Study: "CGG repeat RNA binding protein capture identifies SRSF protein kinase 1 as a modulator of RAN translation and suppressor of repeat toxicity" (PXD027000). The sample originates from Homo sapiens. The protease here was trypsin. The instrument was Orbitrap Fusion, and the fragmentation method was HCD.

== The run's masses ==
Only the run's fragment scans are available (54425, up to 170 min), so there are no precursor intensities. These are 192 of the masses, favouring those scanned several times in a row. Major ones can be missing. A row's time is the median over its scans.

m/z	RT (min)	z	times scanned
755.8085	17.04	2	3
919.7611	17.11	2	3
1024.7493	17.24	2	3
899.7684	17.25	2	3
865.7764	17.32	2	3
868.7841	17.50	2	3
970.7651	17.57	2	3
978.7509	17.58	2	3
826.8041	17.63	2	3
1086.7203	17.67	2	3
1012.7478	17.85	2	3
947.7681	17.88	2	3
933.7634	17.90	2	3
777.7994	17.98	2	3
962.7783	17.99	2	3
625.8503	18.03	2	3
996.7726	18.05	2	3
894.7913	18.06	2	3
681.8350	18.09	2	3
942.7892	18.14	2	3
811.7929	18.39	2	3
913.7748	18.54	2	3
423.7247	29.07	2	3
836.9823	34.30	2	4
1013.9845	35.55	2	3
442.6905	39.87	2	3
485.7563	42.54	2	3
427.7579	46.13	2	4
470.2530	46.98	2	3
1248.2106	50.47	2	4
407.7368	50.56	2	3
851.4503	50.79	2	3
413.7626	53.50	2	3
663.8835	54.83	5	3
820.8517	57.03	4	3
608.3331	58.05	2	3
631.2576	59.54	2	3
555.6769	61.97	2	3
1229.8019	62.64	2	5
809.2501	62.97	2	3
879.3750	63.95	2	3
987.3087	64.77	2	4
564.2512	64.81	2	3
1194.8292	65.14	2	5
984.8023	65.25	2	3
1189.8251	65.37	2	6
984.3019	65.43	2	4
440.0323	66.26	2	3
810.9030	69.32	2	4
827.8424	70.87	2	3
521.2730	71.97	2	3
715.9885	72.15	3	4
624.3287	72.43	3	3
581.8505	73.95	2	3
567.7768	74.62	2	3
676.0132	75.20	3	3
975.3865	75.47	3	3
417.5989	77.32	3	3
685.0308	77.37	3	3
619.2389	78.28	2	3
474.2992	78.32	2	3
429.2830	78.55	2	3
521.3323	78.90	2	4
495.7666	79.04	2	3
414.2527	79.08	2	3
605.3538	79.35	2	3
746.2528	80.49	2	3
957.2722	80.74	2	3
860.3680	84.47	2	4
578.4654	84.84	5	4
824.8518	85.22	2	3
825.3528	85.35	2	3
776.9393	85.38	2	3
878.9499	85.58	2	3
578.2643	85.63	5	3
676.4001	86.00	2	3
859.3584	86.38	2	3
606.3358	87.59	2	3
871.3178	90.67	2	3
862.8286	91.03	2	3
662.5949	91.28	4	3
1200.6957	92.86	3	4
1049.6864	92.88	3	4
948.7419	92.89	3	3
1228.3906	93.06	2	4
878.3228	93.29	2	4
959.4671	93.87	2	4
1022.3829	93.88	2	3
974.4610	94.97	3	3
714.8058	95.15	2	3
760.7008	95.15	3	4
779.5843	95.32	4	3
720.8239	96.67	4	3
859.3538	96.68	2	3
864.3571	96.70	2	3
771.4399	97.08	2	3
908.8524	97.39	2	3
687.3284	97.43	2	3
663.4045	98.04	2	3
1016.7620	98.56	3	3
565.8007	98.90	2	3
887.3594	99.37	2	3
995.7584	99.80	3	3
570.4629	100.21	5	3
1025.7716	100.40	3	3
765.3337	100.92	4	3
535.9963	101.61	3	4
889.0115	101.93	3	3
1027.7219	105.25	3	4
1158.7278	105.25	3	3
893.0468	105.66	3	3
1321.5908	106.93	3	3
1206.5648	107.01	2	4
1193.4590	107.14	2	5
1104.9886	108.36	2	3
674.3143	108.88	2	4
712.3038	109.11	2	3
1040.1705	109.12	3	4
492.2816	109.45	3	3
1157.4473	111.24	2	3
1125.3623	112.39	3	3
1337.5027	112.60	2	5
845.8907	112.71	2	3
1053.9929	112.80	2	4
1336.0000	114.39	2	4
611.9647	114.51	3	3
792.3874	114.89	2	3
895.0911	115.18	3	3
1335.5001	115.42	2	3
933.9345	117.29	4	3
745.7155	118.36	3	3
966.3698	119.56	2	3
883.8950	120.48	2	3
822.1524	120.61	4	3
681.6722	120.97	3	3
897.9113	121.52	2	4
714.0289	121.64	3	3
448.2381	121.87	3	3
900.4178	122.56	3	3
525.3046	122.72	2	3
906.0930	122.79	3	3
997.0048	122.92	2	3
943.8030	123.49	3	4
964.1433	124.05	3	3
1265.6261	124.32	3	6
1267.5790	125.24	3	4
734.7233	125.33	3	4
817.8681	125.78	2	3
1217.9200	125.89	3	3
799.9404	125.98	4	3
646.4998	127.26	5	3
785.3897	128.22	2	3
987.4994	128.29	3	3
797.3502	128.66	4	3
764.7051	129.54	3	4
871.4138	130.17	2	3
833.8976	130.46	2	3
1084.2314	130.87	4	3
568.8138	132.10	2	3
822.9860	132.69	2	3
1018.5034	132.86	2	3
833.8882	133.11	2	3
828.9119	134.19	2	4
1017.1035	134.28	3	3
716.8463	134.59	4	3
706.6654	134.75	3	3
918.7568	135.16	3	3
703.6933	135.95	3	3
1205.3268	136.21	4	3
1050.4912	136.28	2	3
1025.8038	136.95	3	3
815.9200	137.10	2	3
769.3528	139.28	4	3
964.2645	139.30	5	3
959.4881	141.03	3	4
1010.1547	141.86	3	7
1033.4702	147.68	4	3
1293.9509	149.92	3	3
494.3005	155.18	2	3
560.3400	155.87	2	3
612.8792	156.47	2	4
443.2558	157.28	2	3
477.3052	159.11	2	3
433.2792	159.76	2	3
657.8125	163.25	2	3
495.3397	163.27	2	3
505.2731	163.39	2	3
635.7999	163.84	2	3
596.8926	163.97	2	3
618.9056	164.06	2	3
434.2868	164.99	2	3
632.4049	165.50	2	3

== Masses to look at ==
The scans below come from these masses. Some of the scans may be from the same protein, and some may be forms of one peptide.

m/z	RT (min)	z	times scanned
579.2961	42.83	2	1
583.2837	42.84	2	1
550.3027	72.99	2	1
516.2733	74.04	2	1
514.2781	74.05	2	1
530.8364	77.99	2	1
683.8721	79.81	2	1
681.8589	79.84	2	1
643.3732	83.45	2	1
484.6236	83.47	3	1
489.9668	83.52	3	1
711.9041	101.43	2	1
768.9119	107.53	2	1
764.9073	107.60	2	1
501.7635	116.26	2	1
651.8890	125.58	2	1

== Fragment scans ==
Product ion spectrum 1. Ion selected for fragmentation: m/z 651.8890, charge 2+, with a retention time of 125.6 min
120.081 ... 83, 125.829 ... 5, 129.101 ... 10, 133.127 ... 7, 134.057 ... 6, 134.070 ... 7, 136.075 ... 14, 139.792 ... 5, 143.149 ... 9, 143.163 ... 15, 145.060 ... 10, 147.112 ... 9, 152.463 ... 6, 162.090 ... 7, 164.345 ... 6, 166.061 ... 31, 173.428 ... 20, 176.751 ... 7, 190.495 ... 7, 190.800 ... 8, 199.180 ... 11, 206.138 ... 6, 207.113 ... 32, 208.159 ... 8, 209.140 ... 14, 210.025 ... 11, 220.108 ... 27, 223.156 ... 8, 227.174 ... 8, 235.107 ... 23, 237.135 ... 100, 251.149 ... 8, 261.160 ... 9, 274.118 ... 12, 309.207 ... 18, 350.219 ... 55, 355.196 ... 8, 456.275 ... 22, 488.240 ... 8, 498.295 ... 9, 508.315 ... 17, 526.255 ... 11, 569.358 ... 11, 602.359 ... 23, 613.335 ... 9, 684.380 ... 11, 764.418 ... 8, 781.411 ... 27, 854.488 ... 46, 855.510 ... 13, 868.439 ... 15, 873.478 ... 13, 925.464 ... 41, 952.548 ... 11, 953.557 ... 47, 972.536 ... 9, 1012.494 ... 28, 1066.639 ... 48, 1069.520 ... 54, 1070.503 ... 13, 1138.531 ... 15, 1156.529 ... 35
Fragment assignments:
mz,ion
120.081,Imm-F
133.127,y1-H2O
208.159,y2
209.140,a2
223.156,internal HL-CO
237.135,b2
251.149,internal HL
261.160,internal IF
309.207,y3
350.219,b3
456.275,y4
569.358,y5
602.359,y11²⁺
684.380,y6
854.488,y8
953.557,y9
1066.639,y10
Sequence: VHLVGIDIFTGK(+4.03)
How sure: 99%

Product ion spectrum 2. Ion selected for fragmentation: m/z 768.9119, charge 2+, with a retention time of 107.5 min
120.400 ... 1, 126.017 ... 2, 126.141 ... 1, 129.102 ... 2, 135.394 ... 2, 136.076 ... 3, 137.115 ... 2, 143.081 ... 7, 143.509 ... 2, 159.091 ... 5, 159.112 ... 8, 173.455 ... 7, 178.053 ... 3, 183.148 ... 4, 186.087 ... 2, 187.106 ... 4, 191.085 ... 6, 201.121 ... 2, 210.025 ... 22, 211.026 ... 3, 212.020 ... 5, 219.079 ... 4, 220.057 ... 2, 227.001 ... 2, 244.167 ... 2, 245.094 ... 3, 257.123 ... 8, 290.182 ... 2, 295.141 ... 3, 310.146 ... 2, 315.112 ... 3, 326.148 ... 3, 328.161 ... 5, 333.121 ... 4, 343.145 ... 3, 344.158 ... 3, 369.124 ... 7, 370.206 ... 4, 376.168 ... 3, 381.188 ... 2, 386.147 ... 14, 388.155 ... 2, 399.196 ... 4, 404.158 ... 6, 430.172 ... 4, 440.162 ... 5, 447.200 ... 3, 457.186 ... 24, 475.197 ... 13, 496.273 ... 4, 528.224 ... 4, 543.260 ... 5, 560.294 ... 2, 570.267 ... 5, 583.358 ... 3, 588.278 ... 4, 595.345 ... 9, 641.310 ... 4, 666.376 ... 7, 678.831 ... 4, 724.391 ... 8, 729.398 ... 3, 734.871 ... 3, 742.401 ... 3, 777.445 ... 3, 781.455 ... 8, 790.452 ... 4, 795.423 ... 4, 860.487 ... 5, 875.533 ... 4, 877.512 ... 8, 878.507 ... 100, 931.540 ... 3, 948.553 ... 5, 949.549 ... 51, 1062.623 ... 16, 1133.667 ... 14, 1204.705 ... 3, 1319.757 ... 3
Fragment assignments:
mz,ion
137.115,y1-H2O
143.081,internal AA
186.087,internal GGA
191.085,a2
219.079,b2
257.123,internal GGAA
315.112,b4-H2O
333.121,b4
376.168,a5
386.147,b5-H2O
404.158,b5
447.200,a6
457.186,b6-H2O
475.197,b6
496.273,internal PPTSL
570.267,b7-H2O
583.358,y5
588.278,b7
595.345,internal PPTSLV
641.310,b8-H2O
781.455,y7
860.487,y8-H2O
878.507,y8
931.540,y9-H2O
949.549,y9
1062.623,y10
1133.667,y11
1204.705,y12
Sequence: SMGGAAIAPPTSLVEK(+8.01)
How sure: 99%

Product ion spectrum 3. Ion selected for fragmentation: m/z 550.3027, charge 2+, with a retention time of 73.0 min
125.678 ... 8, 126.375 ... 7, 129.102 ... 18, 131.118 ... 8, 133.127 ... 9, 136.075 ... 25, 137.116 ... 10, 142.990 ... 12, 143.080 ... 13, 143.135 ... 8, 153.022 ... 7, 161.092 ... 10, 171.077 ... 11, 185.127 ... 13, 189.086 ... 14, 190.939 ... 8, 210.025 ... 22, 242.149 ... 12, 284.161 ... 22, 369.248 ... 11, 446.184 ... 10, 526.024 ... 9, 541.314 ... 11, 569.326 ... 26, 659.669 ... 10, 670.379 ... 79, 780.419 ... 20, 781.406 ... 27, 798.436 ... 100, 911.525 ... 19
Fragment assignments:
mz,ion
161.092,a2
171.077,b2-H2O
185.127,y1
189.086,b2
242.149,internal IQ
284.161,b3-H2O
369.248,y3
569.326,y5
670.379,y6
780.419,y7-H2O
781.406,y7-NH3
798.436,y7
911.525,y8
Sequence: STIQTAEALR(+10.01)
How sure: 99%

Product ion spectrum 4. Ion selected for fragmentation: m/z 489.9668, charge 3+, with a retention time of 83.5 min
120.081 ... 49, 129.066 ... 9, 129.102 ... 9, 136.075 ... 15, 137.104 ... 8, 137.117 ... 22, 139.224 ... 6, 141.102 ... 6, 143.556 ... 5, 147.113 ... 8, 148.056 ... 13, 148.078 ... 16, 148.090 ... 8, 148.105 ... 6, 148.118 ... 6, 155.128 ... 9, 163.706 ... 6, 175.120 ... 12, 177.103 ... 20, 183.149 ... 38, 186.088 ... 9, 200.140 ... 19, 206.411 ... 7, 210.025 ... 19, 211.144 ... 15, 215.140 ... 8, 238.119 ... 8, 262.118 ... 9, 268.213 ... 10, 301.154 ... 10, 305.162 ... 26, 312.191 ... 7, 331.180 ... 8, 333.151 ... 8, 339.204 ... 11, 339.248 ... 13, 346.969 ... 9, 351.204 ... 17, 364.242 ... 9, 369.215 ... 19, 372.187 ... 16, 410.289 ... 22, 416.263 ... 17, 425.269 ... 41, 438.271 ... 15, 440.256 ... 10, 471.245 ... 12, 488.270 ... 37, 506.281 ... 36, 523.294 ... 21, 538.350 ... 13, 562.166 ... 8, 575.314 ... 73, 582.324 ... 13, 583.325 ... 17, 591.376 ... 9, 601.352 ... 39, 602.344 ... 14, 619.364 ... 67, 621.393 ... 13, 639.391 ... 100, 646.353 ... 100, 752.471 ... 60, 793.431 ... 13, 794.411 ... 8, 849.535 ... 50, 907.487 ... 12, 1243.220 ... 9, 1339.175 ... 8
Fragment assignments:
mz,ion
137.117,y1-H2O
155.128,y1
183.149,internal LP-CO
211.144,internal LP
215.140,internal LT
268.213,y2
301.154,internal TQA
312.191,internal PLT
331.180,b3-NH3
339.248,y3
369.215,internal PASL
372.187,internal TQAA
410.289,y4
416.263,y8-H2O²⁺
425.269,y8²⁺
488.270,b5-H2O
506.281,b5
538.350,y5
582.324,internal PLTQAA
591.376,a6
601.352,b6-H2O
602.344,b6-NH3
619.364,b6
621.393,y6-H2O
639.391,y6
752.471,y7
849.535,y8
Sequence: K(+8.01)NPASLPLTQAALK(+8.01)
How sure: 99%

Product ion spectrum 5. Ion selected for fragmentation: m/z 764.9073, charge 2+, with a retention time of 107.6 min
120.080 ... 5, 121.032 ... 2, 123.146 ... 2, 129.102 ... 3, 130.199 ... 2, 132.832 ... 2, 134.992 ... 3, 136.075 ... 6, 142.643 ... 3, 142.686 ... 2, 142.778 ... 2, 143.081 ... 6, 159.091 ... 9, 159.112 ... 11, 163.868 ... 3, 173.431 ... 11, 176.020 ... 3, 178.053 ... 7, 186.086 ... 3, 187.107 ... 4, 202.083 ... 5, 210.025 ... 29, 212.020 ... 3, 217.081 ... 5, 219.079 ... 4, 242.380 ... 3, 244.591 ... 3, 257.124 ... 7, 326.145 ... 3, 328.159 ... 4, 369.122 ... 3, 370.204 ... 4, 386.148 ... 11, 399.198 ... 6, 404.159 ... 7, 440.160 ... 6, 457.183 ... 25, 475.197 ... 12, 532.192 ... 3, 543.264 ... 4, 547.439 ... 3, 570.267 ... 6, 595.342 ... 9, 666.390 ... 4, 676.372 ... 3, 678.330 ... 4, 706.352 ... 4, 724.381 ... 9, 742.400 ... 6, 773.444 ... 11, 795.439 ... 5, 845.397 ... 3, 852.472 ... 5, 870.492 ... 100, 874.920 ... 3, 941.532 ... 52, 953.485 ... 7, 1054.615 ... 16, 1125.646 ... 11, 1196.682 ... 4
Compared with scan 2, the neutral mass is about 8.01 Da lighter. The peaks in common include that scan's b2, b5 and b6. Shifted by that mass: that scan's y7 to 773.444, y8 to 870.492, y9 to 941.532, y10 to 1054.615, y11 to 1125.646.
Fragment assignments:
mz,ion
129.102,y1-H2O
143.081,internal AA
186.086,internal GGA
219.079,b2
257.124,internal GGAA
386.148,b5-H2O
404.159,b5
457.183,b6-H2O
475.197,b6
570.267,b7-H2O
595.342,internal PPTSLV
773.444,y7
852.472,y8-H2O
870.492,y8
941.532,y9
1054.615,y10
1125.646,y11
1196.682,y12
Sequence: SMGGAAIAPPTSLVEK
How sure: 90%

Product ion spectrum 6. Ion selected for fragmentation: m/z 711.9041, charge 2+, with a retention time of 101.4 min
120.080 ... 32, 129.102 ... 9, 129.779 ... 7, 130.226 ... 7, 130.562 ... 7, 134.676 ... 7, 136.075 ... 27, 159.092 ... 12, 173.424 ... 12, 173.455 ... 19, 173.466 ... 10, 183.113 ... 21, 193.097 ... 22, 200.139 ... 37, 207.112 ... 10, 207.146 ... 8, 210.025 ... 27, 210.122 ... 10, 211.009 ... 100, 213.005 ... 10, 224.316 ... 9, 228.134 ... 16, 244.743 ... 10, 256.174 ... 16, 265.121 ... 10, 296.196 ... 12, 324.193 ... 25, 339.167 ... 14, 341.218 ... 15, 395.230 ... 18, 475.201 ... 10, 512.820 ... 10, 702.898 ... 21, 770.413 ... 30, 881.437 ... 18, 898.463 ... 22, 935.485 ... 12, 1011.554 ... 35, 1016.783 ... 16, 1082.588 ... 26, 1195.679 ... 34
Fragment assignments:
mz,ion
200.139,a2
210.122,b2-H2O
228.134,b2
256.174,y2
324.193,b3-NH3
341.218,b3
395.230,b4-NH3
702.898,p-H2O²⁺
770.413,y7
881.437,y8-NH3
898.463,y8
1011.554,y9
1082.588,y10
1195.679,y11
Sequence: QVLALQSQLADTK(+8.01)
How sure: 99%

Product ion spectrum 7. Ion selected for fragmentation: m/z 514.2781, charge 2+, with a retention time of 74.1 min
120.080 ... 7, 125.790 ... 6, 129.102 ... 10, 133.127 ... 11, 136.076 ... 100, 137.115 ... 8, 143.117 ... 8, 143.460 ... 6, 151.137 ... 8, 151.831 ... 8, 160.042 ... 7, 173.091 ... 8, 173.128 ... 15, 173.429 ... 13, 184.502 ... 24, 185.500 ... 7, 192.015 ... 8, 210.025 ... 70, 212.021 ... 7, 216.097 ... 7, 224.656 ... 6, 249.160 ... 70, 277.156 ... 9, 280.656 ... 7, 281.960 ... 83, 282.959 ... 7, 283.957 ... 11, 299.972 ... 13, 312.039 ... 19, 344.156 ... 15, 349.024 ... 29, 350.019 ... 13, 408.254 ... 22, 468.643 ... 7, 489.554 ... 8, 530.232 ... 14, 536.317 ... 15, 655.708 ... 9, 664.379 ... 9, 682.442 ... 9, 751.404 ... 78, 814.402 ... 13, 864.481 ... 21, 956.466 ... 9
Fragment assignments:
mz,ion
133.127,y1-H2O
136.076,Imm-Y
151.137,y1
249.160,a2
277.156,b2
344.156,internal SQQ
408.254,y3
530.232,internal SQQW
536.317,y4
664.379,y5
751.404,y6
864.481,y7
Sequence: YLSQQWAK(+4.03)
How sure: 99%

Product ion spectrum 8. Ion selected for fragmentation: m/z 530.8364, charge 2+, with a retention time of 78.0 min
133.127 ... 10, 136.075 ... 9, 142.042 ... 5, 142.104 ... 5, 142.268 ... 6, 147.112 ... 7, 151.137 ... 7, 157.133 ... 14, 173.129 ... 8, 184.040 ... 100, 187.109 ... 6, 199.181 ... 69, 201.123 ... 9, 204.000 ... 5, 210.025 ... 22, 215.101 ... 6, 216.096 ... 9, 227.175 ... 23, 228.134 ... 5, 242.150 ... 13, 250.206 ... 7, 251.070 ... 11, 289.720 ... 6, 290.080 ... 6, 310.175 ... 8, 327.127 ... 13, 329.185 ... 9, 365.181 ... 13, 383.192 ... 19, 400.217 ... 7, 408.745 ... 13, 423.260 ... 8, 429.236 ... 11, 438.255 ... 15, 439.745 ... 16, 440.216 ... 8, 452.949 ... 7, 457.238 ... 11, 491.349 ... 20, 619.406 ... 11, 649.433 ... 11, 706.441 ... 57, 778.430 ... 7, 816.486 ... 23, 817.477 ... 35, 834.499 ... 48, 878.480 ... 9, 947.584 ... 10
Fragment assignments:
mz,ion
133.127,y1-H2O
151.137,y1
199.181,a2
216.096,internal QS
227.175,b2
228.134,internal QV
242.150,internal LQ
250.206,y2
408.745,y7-H2O²⁺
457.238,internal LQSQ
491.349,y4
619.406,y5
706.441,y6
816.486,y7-H2O
817.477,y7-NH3
834.499,y7
947.584,y8
Sequence: LLQSQLQVK(+4.03)
How sure: 99%

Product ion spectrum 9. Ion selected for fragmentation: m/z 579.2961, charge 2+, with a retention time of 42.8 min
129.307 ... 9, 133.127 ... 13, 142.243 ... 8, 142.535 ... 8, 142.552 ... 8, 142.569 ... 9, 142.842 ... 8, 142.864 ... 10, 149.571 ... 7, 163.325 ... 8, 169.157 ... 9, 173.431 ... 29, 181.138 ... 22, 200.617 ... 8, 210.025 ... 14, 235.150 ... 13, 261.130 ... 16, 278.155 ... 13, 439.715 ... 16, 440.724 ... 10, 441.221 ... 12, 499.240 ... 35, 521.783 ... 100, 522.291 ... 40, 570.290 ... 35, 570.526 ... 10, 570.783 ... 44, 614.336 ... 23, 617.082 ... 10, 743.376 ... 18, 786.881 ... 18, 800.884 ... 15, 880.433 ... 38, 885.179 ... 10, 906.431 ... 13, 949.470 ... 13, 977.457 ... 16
Fragment assignments:
mz,ion
181.138,y1
235.150,y2-NH3
261.130,b2-NH3
278.155,b2
440.724,y8²⁺
521.783,y9²⁺
570.290,p-H2O²⁺
570.783,p-NH3²⁺
614.336,y6
743.376,y7
880.433,y8
906.431,b8
977.457,b9
Sequence: DR(+6.02)HEASGFAR(+6.02)
How sure: 99%

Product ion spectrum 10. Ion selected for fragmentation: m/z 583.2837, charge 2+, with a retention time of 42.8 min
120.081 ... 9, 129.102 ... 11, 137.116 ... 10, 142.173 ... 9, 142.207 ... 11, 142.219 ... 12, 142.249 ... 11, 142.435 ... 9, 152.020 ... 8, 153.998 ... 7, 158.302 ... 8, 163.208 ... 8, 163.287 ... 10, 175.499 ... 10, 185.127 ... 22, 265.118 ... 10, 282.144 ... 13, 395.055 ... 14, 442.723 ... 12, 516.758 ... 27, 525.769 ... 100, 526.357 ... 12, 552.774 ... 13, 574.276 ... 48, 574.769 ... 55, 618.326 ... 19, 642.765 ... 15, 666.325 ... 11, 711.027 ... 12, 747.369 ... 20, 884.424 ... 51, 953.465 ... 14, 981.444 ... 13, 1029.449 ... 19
Fragment assignments:
mz,ion
120.081,Imm-F
185.127,y1
265.118,b2-NH3
282.144,b2
442.723,y8²⁺
516.758,y9-H2O²⁺
525.769,y9²⁺
574.276,p-H2O²⁺
574.769,p-NH3²⁺
618.326,y6
747.369,y7
884.424,y8
981.444,b9
Sequence: DR(+10.01)HEASGFAR(+10.01)
How sure: 99%

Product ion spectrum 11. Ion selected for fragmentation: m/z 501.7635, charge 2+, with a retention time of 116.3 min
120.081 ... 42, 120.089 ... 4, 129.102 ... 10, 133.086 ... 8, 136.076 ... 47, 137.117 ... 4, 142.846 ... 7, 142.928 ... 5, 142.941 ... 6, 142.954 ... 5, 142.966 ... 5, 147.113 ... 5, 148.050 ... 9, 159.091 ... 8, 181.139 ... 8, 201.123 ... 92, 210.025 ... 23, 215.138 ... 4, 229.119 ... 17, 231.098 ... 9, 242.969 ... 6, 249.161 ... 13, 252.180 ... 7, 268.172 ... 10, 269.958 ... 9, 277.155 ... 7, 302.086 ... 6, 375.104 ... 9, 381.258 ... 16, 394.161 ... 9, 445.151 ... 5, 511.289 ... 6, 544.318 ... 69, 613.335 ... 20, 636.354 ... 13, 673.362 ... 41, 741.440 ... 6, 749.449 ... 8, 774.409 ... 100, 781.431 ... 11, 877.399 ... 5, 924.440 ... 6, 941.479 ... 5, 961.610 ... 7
Fragment assignments:
mz,ion
136.076,Imm-Y
181.139,y1
201.123,a2
215.138,internal LT
229.119,b2
231.098,internal TE
249.161,internal YL-CO
268.172,y2
277.155,internal YL
381.258,y3
394.161,internal TEY
544.318,y4
673.362,y5
774.409,y6
Sequence: DLTEYLSR(+6.02)
How sure: 99%

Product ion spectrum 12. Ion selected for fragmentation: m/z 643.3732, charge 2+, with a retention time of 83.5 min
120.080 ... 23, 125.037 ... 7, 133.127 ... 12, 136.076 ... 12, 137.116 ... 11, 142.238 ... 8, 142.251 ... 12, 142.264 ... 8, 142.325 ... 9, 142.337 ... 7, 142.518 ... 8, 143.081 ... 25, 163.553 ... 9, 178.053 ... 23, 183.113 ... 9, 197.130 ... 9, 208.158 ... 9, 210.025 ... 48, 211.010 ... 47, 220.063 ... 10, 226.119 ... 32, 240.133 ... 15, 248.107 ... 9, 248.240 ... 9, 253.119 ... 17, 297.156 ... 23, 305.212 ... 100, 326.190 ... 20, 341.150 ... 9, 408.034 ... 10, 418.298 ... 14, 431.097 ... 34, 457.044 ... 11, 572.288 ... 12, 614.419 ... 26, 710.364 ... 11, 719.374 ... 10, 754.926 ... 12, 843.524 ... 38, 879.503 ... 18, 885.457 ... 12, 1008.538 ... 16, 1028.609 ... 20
Fragment assignments:
mz,ion
133.127,y1-H2O
208.158,y2
240.133,b3-H2O
297.156,b4-H2O
305.212,y3
418.298,y4
614.419,y6
843.524,y9
1028.609,y11
Sequence: GSLGQGTAPVLPGK(+4.03)
How sure: 90%

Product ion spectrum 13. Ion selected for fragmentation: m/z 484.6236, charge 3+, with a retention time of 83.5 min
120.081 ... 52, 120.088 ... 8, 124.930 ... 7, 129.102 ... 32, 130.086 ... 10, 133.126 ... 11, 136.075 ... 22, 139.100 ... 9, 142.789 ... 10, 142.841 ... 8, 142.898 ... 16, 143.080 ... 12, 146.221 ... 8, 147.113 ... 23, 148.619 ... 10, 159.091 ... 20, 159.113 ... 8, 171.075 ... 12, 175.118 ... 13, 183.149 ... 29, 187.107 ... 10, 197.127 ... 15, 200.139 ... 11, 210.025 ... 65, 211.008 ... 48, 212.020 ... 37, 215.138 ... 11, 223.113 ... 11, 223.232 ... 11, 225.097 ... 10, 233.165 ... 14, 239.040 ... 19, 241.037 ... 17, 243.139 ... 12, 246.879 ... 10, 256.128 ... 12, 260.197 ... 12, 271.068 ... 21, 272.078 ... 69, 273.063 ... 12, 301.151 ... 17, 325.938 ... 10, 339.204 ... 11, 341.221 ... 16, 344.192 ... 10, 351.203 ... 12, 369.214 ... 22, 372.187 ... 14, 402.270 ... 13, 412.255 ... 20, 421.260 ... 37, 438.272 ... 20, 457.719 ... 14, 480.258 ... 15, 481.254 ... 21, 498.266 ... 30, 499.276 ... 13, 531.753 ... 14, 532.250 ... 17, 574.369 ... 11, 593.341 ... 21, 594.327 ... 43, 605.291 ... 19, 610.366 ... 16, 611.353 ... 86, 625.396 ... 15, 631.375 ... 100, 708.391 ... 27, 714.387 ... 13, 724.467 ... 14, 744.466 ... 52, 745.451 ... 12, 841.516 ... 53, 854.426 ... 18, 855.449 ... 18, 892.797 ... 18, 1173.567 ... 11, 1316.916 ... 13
Fragment assignments:
mz,ion
129.102,y1-H2O
130.086,y1-NH3
147.113,y1
256.128,internal PAS
260.197,y2
301.151,internal TQA
369.214,internal PASL
372.187,internal TQAA
402.270,y4
412.255,y8-H2O²⁺
421.260,y8²⁺
480.258,b5-H2O
498.266,b5
593.341,b6-H2O
594.327,b6-NH3
611.353,b6
631.375,y6
744.466,y7
841.516,y8
Sequence: KNPASLPLTQAALK
How sure: 99%

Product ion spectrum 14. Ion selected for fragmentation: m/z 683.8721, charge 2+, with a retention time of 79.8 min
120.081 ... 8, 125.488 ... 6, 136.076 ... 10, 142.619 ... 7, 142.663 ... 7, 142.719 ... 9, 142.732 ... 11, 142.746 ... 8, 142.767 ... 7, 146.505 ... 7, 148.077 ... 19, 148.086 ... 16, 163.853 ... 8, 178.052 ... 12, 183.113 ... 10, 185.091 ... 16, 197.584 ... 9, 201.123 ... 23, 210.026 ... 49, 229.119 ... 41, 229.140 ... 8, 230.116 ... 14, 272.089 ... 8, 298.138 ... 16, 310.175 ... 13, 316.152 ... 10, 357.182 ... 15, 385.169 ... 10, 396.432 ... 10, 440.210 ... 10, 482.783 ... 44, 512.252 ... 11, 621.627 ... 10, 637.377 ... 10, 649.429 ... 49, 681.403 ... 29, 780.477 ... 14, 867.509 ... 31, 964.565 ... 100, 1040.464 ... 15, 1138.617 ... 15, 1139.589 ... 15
Fragment assignments:
mz,ion
185.091,internal SP
201.123,a2
229.119,b2
298.138,b3-H2O
316.152,b3
385.169,b4-H2O
482.783,y10²⁺
681.403,y7
780.477,y8
867.509,y9
964.565,y10
1138.617,y12
Sequence: LDSSPSVSSTLAAK(+4.03)
How sure: 90%

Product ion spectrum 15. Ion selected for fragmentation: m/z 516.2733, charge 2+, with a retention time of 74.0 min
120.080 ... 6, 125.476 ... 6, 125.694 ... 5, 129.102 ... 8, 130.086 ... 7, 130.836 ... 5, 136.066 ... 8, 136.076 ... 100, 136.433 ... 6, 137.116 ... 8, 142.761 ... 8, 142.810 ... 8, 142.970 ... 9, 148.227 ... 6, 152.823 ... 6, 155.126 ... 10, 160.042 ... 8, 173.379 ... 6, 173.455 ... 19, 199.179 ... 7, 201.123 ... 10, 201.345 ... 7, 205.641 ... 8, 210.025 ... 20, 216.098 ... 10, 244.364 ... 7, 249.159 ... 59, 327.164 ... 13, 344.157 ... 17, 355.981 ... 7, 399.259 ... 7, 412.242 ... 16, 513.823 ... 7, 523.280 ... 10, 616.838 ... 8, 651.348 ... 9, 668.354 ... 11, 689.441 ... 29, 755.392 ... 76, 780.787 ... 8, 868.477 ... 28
Relative to scan 7, this peptide measures about 3.99 Da heavier. Moved by the same mass: that scan's y1 to 155.126, y3 to 412.242, y5 to 668.354, y6 to 755.392, y7 to 868.477.
Fragment assignments:
mz,ion
136.076,Imm-Y
137.116,y1-H2O
155.126,y1
201.123,internal LS
216.098,internal SQ
249.159,a2
344.157,internal SQQ
412.242,y3
523.280,y4-NH3
668.354,y5
755.392,y6
868.477,y7
Sequence: YLSQQWAK(+8.01)
How sure: 99%

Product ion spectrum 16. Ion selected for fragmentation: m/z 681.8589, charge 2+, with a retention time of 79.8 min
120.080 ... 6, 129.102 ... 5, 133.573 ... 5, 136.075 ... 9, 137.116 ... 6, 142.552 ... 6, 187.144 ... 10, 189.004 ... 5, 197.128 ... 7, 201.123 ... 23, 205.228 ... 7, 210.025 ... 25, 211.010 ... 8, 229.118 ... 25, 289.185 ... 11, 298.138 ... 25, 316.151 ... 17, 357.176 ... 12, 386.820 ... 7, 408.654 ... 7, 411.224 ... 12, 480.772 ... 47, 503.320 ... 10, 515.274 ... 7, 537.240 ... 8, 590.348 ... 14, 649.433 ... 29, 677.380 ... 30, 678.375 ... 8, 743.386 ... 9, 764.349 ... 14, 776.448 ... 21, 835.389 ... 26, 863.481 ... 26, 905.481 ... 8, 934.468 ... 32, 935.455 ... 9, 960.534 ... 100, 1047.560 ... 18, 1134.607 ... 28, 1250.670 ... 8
Against scan 14, the neutral mass is about 4.03 Da lighter. Recurring here: that scan's b2 and b3. Shifted by that mass, divided by the ion's charge: that scan's y7 to 677.380, y8 to 776.448, y9 to 863.481, y10 to 960.534, y10²⁺ to 480.772.
Fragment assignments:
mz,ion
129.102,y1-H2O
201.123,a2
229.118,b2
289.185,y3
298.138,b3-H2O
316.151,b3
480.772,y10²⁺
503.320,y5
515.274,y11-H2O²⁺
590.348,y6
677.380,y7
776.448,y8
863.481,y9
960.534,y10
1047.560,y11
1134.607,y12
Sequence: LDSSPSVSSTLAAK
How sure: 99%

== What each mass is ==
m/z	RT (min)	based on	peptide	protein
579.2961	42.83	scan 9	DR(+6.02)HEASGFAR(+6.02)	RBM17
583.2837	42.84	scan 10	DR(+10.01)HEASGFAR(+10.01)	RBM17
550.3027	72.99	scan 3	STIQTAEALR(+10.01)	PFKFB3
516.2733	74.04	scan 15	YLSQQWAK(+8.01)	GTF2F2
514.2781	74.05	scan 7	YLSQQWAK(+4.03)	GTF2F2
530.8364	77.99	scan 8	LLQSQLQVK(+4.03)	RBM17
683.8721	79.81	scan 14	LDSSPSVSSTLAAK(+4.03)	TCOF1
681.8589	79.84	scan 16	LDSSPSVSSTLAAK	TCOF1
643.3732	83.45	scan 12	GSLGQGTAPVLPGK(+4.03)	TCOF1
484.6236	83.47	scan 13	KNPASLPLTQAALK	TCOF1
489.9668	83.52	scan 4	K(+8.01)NPASLPLTQAALK(+8.01)	TCOF1
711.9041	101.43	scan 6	QVLALQSQLADTK(+8.01)	MYH10
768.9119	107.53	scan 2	SMGGAAIAPPTSLVEK(+8.01)	RBM17
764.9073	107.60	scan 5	SMGGAAIAPPTSLVEK	RBM17
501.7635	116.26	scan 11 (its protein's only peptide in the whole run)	DLTEYLSR(+6.02)	HNRNPDL (rests on one peptide)
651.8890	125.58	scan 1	VHLVGIDIFTGK(+4.03)	EIF5A (or a close relative)

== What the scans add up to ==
- Scans 2, 5, 8, 9 and 10: 3 peptides of Splicing factor 45 (RBM17, Q96I25). These scans cover residues 25-33, 140-149 and 169-184 of its 401 residues.
- Scans 4, 12, 13, 14 and 16: 3 peptides of Treacle protein (TCOF1, Q13428). These scans cover residues 733-746, 1065-1078 and 1225-1238 of its 1488 residues.